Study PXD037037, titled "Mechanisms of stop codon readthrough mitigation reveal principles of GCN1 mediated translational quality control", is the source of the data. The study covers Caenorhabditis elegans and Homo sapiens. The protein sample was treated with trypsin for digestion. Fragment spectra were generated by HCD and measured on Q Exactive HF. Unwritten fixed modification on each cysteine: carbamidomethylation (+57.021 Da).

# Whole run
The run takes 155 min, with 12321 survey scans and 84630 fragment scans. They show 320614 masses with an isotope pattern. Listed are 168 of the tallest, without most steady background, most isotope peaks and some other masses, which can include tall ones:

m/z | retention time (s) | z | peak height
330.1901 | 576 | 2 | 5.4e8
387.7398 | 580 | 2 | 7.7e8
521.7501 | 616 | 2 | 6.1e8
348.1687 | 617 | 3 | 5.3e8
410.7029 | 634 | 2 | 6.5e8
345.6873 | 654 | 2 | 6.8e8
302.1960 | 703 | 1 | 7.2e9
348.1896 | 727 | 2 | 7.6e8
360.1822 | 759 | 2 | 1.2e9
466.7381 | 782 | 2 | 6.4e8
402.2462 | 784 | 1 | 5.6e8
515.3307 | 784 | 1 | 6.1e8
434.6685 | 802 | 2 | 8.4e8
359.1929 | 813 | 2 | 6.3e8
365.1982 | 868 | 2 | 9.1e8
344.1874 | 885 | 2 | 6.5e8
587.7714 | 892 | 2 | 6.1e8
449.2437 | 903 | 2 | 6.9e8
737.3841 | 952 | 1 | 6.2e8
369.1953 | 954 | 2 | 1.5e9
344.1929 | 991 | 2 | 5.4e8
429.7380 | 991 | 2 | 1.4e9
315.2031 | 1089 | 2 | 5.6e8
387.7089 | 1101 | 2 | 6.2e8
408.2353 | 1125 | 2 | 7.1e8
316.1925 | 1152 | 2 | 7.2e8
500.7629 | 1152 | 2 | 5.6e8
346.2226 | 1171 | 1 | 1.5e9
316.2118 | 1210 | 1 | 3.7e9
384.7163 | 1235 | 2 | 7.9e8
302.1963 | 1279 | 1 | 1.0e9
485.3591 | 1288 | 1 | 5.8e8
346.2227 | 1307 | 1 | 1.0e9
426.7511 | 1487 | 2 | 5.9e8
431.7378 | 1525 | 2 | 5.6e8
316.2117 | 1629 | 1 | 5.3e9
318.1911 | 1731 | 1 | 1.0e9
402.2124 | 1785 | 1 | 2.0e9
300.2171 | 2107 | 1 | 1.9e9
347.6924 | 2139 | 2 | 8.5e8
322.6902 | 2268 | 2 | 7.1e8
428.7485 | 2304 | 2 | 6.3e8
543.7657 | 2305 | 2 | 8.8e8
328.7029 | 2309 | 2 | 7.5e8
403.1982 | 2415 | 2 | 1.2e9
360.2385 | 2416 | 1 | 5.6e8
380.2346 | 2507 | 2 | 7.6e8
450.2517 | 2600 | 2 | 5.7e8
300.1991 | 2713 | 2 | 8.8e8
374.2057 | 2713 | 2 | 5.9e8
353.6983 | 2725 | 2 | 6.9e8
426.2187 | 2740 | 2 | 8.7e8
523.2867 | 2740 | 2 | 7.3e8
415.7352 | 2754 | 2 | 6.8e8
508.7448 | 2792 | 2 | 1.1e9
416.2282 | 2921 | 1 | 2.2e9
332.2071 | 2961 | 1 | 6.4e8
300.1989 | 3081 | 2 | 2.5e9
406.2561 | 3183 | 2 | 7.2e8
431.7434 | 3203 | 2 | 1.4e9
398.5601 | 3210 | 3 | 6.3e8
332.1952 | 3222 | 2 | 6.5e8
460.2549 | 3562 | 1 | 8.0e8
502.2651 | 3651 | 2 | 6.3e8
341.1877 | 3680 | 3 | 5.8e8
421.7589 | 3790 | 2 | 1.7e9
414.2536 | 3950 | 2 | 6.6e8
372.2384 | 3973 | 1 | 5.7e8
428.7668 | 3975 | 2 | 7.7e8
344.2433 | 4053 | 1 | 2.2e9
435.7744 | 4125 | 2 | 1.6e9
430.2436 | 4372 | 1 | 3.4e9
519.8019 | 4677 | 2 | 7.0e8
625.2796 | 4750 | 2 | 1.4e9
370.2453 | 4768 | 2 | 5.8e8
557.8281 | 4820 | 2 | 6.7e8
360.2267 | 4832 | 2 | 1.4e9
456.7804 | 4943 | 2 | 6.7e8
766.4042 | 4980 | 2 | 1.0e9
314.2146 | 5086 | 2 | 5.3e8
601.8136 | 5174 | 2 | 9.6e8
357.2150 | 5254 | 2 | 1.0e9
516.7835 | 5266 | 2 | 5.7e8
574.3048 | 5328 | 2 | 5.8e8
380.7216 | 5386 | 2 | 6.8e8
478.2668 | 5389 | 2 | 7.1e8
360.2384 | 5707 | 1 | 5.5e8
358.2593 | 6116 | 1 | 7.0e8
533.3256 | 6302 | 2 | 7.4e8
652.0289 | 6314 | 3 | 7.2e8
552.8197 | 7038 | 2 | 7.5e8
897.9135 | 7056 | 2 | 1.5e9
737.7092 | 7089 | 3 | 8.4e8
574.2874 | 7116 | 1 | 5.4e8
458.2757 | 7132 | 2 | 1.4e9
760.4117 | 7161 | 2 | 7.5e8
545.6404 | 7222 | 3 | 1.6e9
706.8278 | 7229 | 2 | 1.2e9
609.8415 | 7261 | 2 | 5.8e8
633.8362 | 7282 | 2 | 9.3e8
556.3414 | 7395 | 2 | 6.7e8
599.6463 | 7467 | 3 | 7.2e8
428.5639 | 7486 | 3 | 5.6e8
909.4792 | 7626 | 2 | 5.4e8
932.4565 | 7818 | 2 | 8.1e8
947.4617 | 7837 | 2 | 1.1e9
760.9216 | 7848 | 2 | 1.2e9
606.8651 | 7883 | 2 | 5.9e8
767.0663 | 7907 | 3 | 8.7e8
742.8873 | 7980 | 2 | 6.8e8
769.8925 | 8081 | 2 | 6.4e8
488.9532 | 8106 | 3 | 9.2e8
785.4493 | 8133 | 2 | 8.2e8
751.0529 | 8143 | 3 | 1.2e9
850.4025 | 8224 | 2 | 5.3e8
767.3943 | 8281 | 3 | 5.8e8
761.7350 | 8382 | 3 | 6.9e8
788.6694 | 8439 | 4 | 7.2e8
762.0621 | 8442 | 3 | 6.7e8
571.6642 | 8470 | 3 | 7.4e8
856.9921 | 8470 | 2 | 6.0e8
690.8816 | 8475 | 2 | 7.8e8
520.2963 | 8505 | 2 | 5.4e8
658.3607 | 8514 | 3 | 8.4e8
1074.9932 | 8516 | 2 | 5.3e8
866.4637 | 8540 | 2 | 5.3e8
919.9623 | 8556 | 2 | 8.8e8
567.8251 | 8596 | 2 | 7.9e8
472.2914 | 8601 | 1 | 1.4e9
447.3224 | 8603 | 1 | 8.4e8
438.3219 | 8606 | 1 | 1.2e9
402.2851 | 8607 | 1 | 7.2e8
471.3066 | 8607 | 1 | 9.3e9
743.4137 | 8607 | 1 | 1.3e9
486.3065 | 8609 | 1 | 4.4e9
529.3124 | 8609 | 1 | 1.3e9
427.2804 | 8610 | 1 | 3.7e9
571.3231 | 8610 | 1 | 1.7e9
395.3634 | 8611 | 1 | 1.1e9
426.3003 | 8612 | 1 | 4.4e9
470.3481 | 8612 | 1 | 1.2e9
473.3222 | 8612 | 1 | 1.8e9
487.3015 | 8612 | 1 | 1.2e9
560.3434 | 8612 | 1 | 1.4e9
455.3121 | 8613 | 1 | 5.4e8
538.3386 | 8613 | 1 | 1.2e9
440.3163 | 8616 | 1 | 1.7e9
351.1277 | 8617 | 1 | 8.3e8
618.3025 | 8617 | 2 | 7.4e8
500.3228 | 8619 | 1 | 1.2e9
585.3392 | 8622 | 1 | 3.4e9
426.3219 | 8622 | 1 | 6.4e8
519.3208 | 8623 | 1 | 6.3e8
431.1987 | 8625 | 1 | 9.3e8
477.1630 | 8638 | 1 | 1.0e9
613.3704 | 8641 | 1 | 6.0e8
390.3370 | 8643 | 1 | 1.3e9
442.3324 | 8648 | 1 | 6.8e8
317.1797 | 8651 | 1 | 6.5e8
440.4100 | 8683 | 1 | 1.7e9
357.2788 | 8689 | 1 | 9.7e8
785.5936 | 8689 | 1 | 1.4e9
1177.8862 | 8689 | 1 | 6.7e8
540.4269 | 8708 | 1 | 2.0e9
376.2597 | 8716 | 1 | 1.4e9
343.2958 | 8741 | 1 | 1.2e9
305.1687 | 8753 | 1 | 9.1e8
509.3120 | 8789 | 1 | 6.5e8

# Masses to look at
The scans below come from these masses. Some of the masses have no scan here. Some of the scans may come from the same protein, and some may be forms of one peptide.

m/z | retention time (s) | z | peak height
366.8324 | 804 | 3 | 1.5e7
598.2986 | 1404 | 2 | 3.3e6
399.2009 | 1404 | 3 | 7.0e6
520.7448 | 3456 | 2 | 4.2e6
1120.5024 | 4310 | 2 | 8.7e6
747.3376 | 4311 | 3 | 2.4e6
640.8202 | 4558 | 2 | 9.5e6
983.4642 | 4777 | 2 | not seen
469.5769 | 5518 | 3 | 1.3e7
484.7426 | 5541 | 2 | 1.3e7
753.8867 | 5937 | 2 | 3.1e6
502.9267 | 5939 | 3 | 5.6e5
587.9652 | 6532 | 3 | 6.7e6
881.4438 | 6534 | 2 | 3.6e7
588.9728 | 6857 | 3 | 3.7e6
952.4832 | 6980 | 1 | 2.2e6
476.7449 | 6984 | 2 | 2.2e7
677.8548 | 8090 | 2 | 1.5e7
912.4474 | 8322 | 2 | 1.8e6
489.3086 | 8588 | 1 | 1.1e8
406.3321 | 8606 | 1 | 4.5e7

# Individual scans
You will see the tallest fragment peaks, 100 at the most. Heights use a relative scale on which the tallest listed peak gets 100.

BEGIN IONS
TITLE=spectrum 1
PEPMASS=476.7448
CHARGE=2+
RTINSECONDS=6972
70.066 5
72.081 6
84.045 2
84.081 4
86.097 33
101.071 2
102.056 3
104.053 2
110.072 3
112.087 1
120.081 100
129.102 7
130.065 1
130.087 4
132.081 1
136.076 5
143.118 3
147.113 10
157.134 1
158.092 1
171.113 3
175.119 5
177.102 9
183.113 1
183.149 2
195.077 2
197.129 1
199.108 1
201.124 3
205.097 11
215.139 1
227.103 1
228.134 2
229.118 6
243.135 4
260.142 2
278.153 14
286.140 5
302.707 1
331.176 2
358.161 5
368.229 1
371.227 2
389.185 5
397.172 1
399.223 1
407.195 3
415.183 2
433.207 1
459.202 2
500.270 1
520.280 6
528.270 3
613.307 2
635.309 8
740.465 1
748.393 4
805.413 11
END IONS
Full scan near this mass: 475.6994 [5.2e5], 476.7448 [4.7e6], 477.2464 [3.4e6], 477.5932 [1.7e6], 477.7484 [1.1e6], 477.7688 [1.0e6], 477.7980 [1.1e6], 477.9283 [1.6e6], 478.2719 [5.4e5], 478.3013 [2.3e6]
Plausible peptides: {"FGLDLEMK": "99%"}
Ion assignments:
y1	147.113
y2	278.153
y3	407.195
y4	520.280
y5	635.309
y6	748.393
y7	805.413
b2	205.097
b4	433.207
y1-18	129.102
y1-17	130.087
y2-18	260.142
y3-18	389.185
a2	177.102
int GL-28	143.118
int GL	171.113
int LD-28	201.124
int LE-28	215.139
int LD	229.118
int LE	243.135
int GLD	286.140
int DLE	358.161
int GLDL	399.223
immonium E-18	84.045
immonium K-17	84.081
immonium L/I	86.097
immonium E	102.056
immonium M	104.053
immonium F	120.081

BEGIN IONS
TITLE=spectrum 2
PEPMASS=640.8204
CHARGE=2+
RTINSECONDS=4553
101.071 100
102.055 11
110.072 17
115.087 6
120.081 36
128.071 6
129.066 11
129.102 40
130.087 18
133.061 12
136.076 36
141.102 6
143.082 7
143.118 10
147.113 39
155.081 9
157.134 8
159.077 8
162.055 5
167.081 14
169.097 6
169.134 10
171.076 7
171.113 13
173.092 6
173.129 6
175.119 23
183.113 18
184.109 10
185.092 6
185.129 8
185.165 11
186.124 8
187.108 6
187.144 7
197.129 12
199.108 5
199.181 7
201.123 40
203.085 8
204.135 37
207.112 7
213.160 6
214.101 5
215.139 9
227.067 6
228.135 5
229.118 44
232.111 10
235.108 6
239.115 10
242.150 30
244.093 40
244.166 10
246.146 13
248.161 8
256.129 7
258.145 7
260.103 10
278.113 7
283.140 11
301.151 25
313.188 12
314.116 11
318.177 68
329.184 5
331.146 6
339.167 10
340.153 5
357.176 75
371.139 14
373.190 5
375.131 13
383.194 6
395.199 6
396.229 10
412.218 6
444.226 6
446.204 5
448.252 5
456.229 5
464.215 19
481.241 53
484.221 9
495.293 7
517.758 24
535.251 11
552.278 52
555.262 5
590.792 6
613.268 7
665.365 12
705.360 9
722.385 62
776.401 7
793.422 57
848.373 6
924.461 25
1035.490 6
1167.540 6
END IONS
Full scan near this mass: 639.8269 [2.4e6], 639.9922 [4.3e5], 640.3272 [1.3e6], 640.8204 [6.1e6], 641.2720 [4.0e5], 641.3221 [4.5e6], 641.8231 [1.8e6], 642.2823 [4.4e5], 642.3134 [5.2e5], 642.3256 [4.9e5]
Plausible peptides: {"LDQMAGLAYNGK": "99%"}
Ion assignments:
y1	147.113
y2	204.135
y3	318.177
y4	481.241
y5	552.278
y6	665.365
y7	722.385
y8	793.422
y9	924.461
y11	1167.540
b2	229.118
b3	357.176
y1-18	129.102
y1-17	130.087
y2-18	186.124
y2-17	187.108
y3-17	301.151
y4-17	464.215
y5-17	535.251
y7-17	705.360
y8-17	776.401
y10-17	1035.490
b3-18	339.167
b3-17	340.153
a2	201.123
a3	329.184
int AG	129.066
int GL-28	143.118
int LA-28	157.134
int GL	171.113
int LA	185.129
int MA	203.085
int AY-28	207.112
int AY	235.108
int AGL	242.150
int DQ	244.093
int YN	278.113
int AGLA	313.188
int QMA	331.146
int MAGL	373.190
int DQM	375.131
immonium Q	101.071
immonium Y	136.076

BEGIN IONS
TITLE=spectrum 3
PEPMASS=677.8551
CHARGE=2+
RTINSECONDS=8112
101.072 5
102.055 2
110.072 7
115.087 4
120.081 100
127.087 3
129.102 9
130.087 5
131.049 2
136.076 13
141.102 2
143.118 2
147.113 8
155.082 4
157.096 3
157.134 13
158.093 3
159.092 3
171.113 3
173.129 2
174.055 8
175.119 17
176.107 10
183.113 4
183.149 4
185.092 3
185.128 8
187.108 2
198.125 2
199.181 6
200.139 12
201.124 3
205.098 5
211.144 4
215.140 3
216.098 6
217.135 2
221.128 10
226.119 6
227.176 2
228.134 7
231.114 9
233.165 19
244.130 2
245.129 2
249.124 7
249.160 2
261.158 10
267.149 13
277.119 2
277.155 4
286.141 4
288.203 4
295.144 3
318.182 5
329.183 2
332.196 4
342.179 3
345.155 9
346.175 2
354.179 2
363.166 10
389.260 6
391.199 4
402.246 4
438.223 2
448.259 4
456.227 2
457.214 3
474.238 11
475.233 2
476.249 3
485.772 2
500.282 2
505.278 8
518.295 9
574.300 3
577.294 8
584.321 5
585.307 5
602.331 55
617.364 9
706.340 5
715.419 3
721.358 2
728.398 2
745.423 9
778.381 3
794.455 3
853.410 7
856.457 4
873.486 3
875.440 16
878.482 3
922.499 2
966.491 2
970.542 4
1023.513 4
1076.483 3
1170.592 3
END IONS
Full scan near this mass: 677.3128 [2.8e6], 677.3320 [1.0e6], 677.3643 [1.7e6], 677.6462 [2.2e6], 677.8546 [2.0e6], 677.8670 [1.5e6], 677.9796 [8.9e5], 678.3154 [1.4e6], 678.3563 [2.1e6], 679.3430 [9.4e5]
Plausible peptides: {"ALFGLFEGSTNAK": "99%"}
Ion assignments:
y1	147.113
y6	577.294
y7	706.340
y8	853.410
y9	966.491
y11	1170.592
b2	185.128
b3	332.196
b10	1023.513
y1-18	129.102
y1-17	130.087
y2-18	200.139
y2-17	201.124
y7-17^2	345.155
y9-17^2	475.233
a2	157.134
int LFG	318.182
immonium E	102.055
immonium F	120.081

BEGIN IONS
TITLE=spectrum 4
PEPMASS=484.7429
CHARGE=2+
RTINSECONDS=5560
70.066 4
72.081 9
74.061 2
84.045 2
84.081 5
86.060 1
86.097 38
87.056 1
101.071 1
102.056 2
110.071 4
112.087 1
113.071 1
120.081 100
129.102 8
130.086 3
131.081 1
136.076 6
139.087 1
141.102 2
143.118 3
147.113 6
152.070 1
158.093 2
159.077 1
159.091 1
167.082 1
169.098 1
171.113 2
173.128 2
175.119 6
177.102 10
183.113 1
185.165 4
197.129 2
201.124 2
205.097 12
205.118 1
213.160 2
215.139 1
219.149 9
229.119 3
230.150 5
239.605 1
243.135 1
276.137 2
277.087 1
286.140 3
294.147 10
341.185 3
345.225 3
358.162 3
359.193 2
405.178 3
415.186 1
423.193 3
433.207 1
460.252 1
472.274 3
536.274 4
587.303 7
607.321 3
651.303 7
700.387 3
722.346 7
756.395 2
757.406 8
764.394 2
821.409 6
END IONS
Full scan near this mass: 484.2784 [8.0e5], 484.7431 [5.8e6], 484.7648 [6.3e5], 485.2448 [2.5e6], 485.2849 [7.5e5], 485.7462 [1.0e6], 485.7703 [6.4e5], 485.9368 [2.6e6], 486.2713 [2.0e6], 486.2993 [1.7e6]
Relative to scan 1, the neutral mass is about 16.00 Da heavier. Shared peaks include scan 1's b2, b4 and y1. Shifted by that mass: that scan's y2 to 294.147, y3 to 423.193, y4 to 536.274, y5 to 651.303, y6 to 764.394.
Plausible peptides: {"FGLDLEM[Oxidation]K": "99%"}
Ion assignments:
y1	147.113
y2	294.147
y3	423.193
y4	536.274
y5	651.303
y6	764.394
y7	821.409
b2	205.097
b4	433.207
y1-18	129.102
y1-17	130.086
y2-64	230.150
y2-18	276.137
y3-64	359.193
y3-18	405.178
y4-64	472.274
y5-64	587.303
y6-64	700.387
y7-64	757.406
a2	177.102
int GL-28	143.118
int GL	171.113
int LD-28	201.124
int LE-28	215.139
int LD	229.119
int LE	243.135
int EM[Oxidation]	277.087
int GLD	286.140
int DLE	358.162
immonium E-18	84.045
immonium K-17	84.081
immonium L/I	86.097
immonium E	102.056
immonium F	120.081

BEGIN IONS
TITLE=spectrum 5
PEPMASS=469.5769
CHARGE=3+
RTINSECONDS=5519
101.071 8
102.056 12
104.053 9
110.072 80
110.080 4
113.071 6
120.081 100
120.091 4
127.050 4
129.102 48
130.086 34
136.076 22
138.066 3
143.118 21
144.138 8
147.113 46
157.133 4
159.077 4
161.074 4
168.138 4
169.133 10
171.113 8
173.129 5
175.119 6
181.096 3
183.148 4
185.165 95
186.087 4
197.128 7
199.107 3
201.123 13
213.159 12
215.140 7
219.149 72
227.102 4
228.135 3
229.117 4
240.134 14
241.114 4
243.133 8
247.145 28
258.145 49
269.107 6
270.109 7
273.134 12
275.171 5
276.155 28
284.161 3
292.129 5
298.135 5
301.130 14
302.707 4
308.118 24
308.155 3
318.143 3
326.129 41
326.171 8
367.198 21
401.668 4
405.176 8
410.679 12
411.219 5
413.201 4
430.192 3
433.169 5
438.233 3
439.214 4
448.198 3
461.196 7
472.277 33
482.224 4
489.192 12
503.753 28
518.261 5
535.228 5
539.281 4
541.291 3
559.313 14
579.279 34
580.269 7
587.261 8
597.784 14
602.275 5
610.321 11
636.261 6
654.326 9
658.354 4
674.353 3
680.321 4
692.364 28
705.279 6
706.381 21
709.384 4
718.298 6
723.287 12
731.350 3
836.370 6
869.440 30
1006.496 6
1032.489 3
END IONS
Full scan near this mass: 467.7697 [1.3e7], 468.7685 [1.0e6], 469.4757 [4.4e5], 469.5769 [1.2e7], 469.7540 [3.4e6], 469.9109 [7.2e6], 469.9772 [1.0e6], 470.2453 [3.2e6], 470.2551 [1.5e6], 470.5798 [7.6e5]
Plausible peptides: {"VIGMHYFSPVEK": "99%"}
Ion assignments:
y1	147.113
y2	276.155
y4	472.277
y5	559.313
y6	706.381
y7	869.440
y8	1006.496
y8^2	503.753
y10^2	597.784
y11^2	654.326
b2	213.159
b9	1032.489
y1-18	129.102
y1-17	130.086
y2-18	258.145
a2	185.165
int IG-28	143.118
int PV-28	169.133
int IG	171.113
int PV	197.128
int VE-28	201.123
int VE	229.117
int MH-28	241.114
int MH	269.107
int HY-28	273.134
int SPV	284.161
int HY	301.130
int GMH	326.129
int PVE	326.171
int SPVE	413.201
int IGMH	439.214
int HYF	448.198
int GMHY	489.192
int HYFS	535.228
immonium E	102.056
immonium M	104.053
immonium H	110.072
immonium F	120.081
immonium Y	136.076

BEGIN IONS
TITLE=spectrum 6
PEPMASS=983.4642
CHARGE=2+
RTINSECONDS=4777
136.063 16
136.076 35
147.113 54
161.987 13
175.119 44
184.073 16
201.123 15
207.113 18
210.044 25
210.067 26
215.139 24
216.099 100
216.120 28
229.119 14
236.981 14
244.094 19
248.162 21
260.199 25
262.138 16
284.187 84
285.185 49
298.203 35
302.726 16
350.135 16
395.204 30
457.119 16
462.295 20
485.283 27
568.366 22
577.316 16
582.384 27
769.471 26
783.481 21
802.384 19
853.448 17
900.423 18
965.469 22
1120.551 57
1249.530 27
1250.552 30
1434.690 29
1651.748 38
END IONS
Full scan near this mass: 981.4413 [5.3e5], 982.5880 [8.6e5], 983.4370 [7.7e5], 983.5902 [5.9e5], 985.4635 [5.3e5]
Plausible peptides: {"TNVGCSNISQNDVDTLTK": "90%"}
Ion assignments:
y1	147.113
y2	248.162
y4	462.295
y5	577.316
y10	1120.551
y13	1434.690
y15	1651.748
b2	216.099

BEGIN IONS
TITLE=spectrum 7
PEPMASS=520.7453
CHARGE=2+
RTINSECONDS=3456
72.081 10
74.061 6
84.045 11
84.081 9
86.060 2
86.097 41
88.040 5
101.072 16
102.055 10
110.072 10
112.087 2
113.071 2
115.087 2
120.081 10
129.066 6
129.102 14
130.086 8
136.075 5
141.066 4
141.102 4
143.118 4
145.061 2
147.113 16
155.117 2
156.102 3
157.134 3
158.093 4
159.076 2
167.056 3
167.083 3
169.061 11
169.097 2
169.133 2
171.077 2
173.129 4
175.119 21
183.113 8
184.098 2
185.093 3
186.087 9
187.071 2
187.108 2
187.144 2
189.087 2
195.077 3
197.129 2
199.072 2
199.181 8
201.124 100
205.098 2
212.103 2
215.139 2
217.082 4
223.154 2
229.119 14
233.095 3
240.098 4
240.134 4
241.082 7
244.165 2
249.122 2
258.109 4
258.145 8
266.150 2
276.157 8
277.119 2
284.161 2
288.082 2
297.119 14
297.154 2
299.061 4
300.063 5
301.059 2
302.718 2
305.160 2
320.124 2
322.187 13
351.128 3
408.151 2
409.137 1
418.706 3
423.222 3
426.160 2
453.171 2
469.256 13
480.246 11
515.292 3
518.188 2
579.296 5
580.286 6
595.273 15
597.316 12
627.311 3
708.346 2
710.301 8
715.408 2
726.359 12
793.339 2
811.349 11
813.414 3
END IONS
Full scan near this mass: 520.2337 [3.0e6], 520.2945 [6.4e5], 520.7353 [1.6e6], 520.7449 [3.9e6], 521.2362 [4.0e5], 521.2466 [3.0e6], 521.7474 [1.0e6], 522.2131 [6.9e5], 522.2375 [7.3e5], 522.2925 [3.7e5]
Plausible peptides: {"EGQEQFFR": "99%"}
Ion assignments:
y1	175.119
y2	322.187
y3	469.256
y4	597.316
y5	726.359
b2	187.071
y1-17	158.093
y2-17	305.160
y4-17	580.286
y5-18	708.346
y6-18^2	418.706
b2-18	169.061
b3-18	297.119
b4-18	426.160
a1	102.055
a2	159.076
immonium E-18	84.045
immonium Q	101.072
immonium R-17	112.087
immonium F	120.081

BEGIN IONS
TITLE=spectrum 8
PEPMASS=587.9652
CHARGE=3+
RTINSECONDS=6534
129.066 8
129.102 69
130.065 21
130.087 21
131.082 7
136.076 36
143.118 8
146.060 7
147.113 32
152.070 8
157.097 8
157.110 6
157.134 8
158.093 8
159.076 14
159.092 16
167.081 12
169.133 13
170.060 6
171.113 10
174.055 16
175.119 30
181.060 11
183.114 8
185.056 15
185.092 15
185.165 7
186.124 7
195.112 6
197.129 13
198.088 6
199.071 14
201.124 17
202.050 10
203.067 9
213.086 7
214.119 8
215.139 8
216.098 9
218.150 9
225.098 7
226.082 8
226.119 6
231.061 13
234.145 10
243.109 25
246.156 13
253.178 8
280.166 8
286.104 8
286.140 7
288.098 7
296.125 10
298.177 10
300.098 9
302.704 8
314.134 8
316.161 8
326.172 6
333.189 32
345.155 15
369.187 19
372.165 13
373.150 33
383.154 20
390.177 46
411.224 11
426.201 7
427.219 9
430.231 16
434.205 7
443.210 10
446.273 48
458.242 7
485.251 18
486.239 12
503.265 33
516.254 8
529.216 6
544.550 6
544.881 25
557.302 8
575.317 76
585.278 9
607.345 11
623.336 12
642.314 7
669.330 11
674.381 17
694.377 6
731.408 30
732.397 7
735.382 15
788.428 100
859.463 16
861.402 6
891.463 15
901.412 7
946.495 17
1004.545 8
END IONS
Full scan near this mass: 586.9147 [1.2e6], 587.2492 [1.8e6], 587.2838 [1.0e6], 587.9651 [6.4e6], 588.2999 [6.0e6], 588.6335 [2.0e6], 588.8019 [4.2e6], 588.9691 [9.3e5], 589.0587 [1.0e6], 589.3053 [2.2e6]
Plausible peptides: {"QNFLPSESAGGVELSAR": "99%"}
Ion assignments:
y1	175.119
y2	246.156
y3	333.189
y4	446.273
y5	575.317
y6	674.381
y7	731.408
y8	788.428
y9	859.463
y9^2	430.231
y10	946.495
y14^3	458.242
b2	243.109
b3	390.177
b4	503.265
y1-18	157.110
y1-17	158.093
y3-17	316.161
y5-18	557.302
b2-18	225.098
b2-17	226.082
b3-18	372.165
b3-17	373.150
b4-18	485.251
b4-17	486.239
b6-18	669.330
int AG	129.066
int GV-28	129.102
int SA-28	131.082
int GV	157.097
int SA	159.076
int PS-18	167.081
int LS-18	183.114
int PS	185.092
int SAG-18	198.088
int LS	201.124
int GGV	214.119
int SAG	216.098
int LPS-18	280.166
int GVE	286.140
int PSE-18	296.125
int LPS	298.177
int PSE	314.134
int LPSE	427.219

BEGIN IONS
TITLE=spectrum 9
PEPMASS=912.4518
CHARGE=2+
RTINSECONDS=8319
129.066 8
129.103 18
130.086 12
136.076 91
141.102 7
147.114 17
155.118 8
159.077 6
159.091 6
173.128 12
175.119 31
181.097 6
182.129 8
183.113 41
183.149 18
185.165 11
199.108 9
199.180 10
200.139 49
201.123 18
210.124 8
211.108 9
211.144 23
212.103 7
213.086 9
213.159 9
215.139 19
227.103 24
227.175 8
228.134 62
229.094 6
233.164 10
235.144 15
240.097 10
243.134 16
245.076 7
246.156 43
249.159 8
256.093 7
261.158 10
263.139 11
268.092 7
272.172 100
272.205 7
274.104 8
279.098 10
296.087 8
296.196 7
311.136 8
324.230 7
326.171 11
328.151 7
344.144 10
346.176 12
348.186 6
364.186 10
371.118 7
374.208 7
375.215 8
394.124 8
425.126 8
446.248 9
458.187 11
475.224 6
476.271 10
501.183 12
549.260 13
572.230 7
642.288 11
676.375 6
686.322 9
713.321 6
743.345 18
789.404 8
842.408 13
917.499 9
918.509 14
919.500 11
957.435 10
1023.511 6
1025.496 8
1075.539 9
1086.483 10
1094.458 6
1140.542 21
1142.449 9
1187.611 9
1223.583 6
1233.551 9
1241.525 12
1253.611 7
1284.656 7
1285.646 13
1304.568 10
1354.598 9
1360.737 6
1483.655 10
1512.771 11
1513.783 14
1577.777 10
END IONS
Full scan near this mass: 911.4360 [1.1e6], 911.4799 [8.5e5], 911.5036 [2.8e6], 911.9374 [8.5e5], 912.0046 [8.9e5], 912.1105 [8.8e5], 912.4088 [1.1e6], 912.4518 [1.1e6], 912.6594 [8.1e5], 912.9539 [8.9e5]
Plausible peptides: {"INLDDIDYADSLTVEK": "99%"}
Ion assignments:
y1	147.114
y3	375.215
y4	476.271
y6	676.375
y9	1025.496
y10	1140.542
y11	1253.611
y13	1483.655
b2	228.134
y1-18	129.103
y1-17	130.086
b2-18	210.124
b2-17	211.108
a2	200.139
int ADS-18	256.093
int ADS	274.104
int LDD	344.144
int NLDD	458.187
immonium Y	136.076

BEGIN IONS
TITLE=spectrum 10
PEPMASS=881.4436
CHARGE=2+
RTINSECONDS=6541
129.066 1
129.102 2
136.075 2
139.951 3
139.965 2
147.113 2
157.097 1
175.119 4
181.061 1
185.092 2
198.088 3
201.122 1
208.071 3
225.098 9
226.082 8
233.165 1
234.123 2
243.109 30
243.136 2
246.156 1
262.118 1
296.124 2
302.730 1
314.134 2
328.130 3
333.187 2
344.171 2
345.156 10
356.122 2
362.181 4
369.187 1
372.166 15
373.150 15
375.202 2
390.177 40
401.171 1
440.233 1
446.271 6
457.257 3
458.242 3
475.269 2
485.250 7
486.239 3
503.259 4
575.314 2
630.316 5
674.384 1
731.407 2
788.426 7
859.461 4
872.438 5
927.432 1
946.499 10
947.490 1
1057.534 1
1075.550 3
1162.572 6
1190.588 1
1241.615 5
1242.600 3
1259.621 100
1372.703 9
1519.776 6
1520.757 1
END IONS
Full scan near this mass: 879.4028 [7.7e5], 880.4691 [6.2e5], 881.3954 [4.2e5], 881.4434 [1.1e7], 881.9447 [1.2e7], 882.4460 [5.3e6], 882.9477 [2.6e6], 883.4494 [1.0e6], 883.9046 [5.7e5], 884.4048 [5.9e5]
Same neutral mass as scan 8, at another charge and at about the same time. Shared peaks include scan 8's y3, y4, y5, y6, y7, y8, y9 and y10.
Plausible peptides: {"QNFLPSESAGGVELSAR": "99%"}
Ion assignments:
y1	175.119
y2	246.156
y3	333.187
y4	446.271
y5	575.314
y6	674.384
y7	731.407
y8	788.426
y9	859.461
y10	946.499
y12	1162.572
y13	1259.621
y13^2	630.316
y14	1372.703
y15	1519.776
b2	243.109
b3	390.177
b4	503.259
y11-18	1057.534
y13-18	1241.615
y13-17	1242.600
b2-18	225.098
b2-17	226.082
b3-18	372.166
b3-17	373.150
b4-18	485.250
b4-17	486.239
a3	362.181
a4	475.269
precursor-18^2	872.438
int AG	129.066
int GV-28	129.102
int GV	157.097
int PS	185.092
int LS	201.122
int NF-28	234.123
int NF	262.118
int PSE-18	296.124
int PSE	314.134
int NFL	375.202

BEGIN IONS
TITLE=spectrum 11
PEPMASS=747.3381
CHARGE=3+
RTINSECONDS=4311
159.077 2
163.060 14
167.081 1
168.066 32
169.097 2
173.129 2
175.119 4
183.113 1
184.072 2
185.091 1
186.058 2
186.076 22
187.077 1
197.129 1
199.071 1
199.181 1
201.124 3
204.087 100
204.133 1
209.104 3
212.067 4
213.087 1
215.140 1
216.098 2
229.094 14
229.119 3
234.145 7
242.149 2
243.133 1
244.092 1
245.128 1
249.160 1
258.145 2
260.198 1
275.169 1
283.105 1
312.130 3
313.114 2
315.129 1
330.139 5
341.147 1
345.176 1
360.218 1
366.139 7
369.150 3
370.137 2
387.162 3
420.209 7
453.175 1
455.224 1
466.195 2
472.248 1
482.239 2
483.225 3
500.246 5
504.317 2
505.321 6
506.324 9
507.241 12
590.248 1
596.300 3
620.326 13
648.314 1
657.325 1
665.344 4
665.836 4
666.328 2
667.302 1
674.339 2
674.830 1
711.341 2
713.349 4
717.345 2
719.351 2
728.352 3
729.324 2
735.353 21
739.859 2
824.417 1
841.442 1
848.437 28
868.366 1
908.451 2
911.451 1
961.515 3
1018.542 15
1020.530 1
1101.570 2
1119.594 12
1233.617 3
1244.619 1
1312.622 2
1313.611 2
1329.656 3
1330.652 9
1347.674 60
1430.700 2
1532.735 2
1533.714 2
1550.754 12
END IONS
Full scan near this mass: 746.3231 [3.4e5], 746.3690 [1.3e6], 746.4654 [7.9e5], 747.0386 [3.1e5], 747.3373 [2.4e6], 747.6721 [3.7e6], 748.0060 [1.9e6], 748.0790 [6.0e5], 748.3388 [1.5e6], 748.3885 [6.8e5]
Plausible peptides: {"N[Glycan:HexNAc2Hex3]NTGIIDLSGESK": "90%"}
Ion assignments:
y2	234.145
y4	420.209
y5	507.241
y6	620.326
y7	735.353
y8	848.437
y9	961.515
y10	1018.542
y11	1119.594
b2	229.094
b3	330.139
b4	387.162
b5	500.246
b7	728.352
b8	841.442
y3-18	345.176
y7-18	717.345
y11-18	1101.570
b2-17	212.067
b3-18	312.130
b3-17	313.114
b4-18	369.150
b4-17	370.137
b5-18	482.239
b5-17	483.225
b6-17	596.300
b8-17	824.417
b9-17	911.451
HexNAc-2H2O oxonium	168.066
HexNAc-H2O oxonium	186.076
HexNAc oxonium	204.087
HexHexNAc oxonium	366.139
Y0^2	674.339
Y0	1347.674
Y1	1550.754
int TG	159.077
int LS-28	173.129
int LS-18	183.113
int LS	201.124
int NT	216.098
int ID	229.119
int LSG	258.145

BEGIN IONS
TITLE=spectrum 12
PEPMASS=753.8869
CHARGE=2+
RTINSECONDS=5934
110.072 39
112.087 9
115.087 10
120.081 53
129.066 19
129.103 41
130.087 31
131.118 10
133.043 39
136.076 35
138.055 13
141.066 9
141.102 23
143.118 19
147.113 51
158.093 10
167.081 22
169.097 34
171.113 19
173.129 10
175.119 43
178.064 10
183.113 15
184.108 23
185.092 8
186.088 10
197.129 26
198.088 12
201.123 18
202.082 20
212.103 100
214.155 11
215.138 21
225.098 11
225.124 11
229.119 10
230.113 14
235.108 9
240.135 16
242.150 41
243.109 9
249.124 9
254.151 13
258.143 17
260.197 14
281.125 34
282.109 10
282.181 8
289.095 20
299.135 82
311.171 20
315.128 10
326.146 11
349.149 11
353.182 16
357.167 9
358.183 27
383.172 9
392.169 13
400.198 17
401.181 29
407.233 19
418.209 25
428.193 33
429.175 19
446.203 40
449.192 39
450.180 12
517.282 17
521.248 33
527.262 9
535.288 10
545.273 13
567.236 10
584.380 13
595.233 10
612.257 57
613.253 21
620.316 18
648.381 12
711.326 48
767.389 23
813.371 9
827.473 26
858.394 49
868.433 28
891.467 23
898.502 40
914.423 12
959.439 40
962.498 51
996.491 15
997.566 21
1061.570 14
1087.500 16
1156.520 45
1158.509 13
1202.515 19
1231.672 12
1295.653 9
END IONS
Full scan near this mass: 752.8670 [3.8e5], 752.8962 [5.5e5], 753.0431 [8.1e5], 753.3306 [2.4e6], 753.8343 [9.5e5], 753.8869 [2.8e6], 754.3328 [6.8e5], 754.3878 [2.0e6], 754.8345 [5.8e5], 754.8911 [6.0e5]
Plausible peptides: {"PNSFVAGADIQM[Oxidation]IK": "99%"}
Ion assignments:
y1	147.113
y2	260.197
y3	407.233
y4	535.288
y5	648.381
y8	891.467
y9	962.498
y10	1061.570
b2	212.103
b3	299.135
b4	446.203
b5	545.273
y1-18	129.103
y1-17	130.087
y4-18	517.282
y5-64	584.380
y9-64	898.502
y10-64	997.566
y12-64	1231.672
b3-18	281.125
b3-17	282.109
b4-18	428.193
b4-17	429.175
b5-18	527.262
a2	184.108
a4	418.209
int AGAD	315.128
int NSF	349.149
immonium F	120.081

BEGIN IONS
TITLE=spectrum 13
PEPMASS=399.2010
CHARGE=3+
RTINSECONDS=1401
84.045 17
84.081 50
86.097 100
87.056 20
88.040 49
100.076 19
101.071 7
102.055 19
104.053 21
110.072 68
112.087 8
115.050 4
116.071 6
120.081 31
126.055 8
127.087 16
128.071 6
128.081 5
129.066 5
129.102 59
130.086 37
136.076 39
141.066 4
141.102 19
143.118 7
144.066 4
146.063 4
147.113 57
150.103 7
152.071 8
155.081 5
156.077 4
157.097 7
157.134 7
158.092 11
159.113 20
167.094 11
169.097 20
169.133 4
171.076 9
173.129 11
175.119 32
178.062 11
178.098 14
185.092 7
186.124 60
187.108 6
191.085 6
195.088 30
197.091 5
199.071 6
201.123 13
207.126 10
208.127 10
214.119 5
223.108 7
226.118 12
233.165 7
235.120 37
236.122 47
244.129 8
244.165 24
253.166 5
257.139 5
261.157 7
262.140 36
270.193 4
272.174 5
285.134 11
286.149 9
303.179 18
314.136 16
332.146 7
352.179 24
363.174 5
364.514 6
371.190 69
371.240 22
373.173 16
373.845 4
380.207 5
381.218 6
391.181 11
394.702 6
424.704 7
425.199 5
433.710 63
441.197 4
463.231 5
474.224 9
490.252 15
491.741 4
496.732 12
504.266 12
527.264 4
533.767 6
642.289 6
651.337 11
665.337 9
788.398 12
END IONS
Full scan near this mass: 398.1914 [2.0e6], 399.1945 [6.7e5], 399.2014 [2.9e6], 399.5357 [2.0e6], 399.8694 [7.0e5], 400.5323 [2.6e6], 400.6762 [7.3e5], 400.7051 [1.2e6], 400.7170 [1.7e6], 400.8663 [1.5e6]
Plausible peptides: {"NVGHHFIEDK": "99%"}
Ion assignments:
y1	147.113
y2	262.140
y3	391.181
y4	504.266
y5	651.337
y6	788.398
y6^2	394.702
y7^2	463.231
y8^2	491.741
b2	214.119
y1-18	129.102
y1-17	130.086
y2-18	244.129
y3-18	373.173
b2-17	197.091
a1	87.056
a2	186.124
int GHH	332.146
int HFIE	527.264
immonium E-18	84.045
immonium K-17	84.081
immonium L/I	86.097
immonium D	88.040
immonium E	102.055
immonium H	110.072
immonium F	120.081

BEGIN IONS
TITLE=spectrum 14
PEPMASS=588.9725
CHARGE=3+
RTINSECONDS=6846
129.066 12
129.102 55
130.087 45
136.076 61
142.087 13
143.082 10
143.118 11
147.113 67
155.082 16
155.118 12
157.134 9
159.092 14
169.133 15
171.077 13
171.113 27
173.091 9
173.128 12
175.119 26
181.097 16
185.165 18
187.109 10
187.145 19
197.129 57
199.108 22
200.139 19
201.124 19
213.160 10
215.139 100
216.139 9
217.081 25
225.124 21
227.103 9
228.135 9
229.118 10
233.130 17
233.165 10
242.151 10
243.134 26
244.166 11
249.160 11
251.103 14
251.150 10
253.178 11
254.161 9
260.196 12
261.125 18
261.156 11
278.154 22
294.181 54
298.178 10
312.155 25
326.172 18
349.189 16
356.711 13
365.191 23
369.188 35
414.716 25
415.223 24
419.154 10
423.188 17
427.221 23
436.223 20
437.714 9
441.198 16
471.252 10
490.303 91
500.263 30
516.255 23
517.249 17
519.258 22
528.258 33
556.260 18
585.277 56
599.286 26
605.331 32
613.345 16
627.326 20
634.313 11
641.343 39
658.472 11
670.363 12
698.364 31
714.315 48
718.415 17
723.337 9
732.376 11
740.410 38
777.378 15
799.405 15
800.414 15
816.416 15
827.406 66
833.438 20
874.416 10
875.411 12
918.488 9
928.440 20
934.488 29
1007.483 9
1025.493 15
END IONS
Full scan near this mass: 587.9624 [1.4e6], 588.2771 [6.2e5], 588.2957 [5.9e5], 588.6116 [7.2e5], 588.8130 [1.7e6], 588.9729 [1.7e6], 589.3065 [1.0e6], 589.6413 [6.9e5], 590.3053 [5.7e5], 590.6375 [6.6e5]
Plausible peptides: {"IYNHLVPTIDYSAMK": "99%"}
Ion assignments:
y1	147.113
y2	278.154
y3	349.189
y4	436.223
y5	599.286
y6	714.315
y7	827.406
y8	928.440
y9	1025.493
b4	528.258
b5	641.343
b6	740.410
y1-18	129.102
y1-17	130.087
y2-17	261.125
y9-18	1007.483
a2	249.160
a4	500.263
a5	613.345
int VPT	298.178
int NHL	365.191
int PTID	427.221
immonium Y	136.076

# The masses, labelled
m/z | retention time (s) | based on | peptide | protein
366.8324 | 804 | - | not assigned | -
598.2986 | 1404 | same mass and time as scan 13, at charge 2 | NVGHHFIEDK | alp-1
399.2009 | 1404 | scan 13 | NVGHHFIEDK | alp-1
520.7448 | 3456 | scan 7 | EGQEQFFR | ech-1.2
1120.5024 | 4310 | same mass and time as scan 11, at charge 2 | N[Glycan:HexNAc2Hex3]NTGIIDLSGESK | C44B7.5
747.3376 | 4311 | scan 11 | N[Glycan:HexNAc2Hex3]NTGIIDLSGESK | C44B7.5
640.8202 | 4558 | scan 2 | LDQMAGLAYNGK | C44B7.5
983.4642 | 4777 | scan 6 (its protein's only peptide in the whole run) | TNVGCSNISQNDVDTLTK | T20D4.11-like domain-containing protein (Q7YX57) (rests on one peptide)
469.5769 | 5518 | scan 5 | VIGMHYFSPVEK | ech-1.2
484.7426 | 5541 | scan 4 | FGLDLEM[Oxidation]K | C44B7.5
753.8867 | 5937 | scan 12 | PNSFVAGADIQM[Oxidation]IK | ech-1.2
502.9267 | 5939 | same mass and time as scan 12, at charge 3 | PNSFVAGADIQM[Oxidation]IK | ech-1.2
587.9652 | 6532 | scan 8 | QNFLPSESAGGVELSAR | vha-8
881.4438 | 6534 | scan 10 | QNFLPSESAGGVELSAR | vha-8
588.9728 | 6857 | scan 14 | IYNHLVPTIDYSAMK | ech-1.2
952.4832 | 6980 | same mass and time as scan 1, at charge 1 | FGLDLEMK | C44B7.5
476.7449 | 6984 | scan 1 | FGLDLEMK | C44B7.5
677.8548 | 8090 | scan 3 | ALFGLFEGSTNAK | a variant or close relative of ech-1.2
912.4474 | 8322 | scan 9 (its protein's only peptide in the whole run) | INLDDIDYADSLTVEK | C44E4.5 (rests on one peptide)
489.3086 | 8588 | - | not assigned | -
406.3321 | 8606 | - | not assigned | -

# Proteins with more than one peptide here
- Scans 1, 2, 4 and 11: 3 peptides of Uncharacterized protein C44B7.5 (C44B7.5, Q18594). These scans cover residues 108-119, 139-146 and 197-209 of its 236 residues.
- Scans 3, 5, 7, 12 and 14: 5 peptides of Trifunctional enzyme subunit alpha, mitochondrial (ech-1.2, Q9GYT0) or of its close relatives.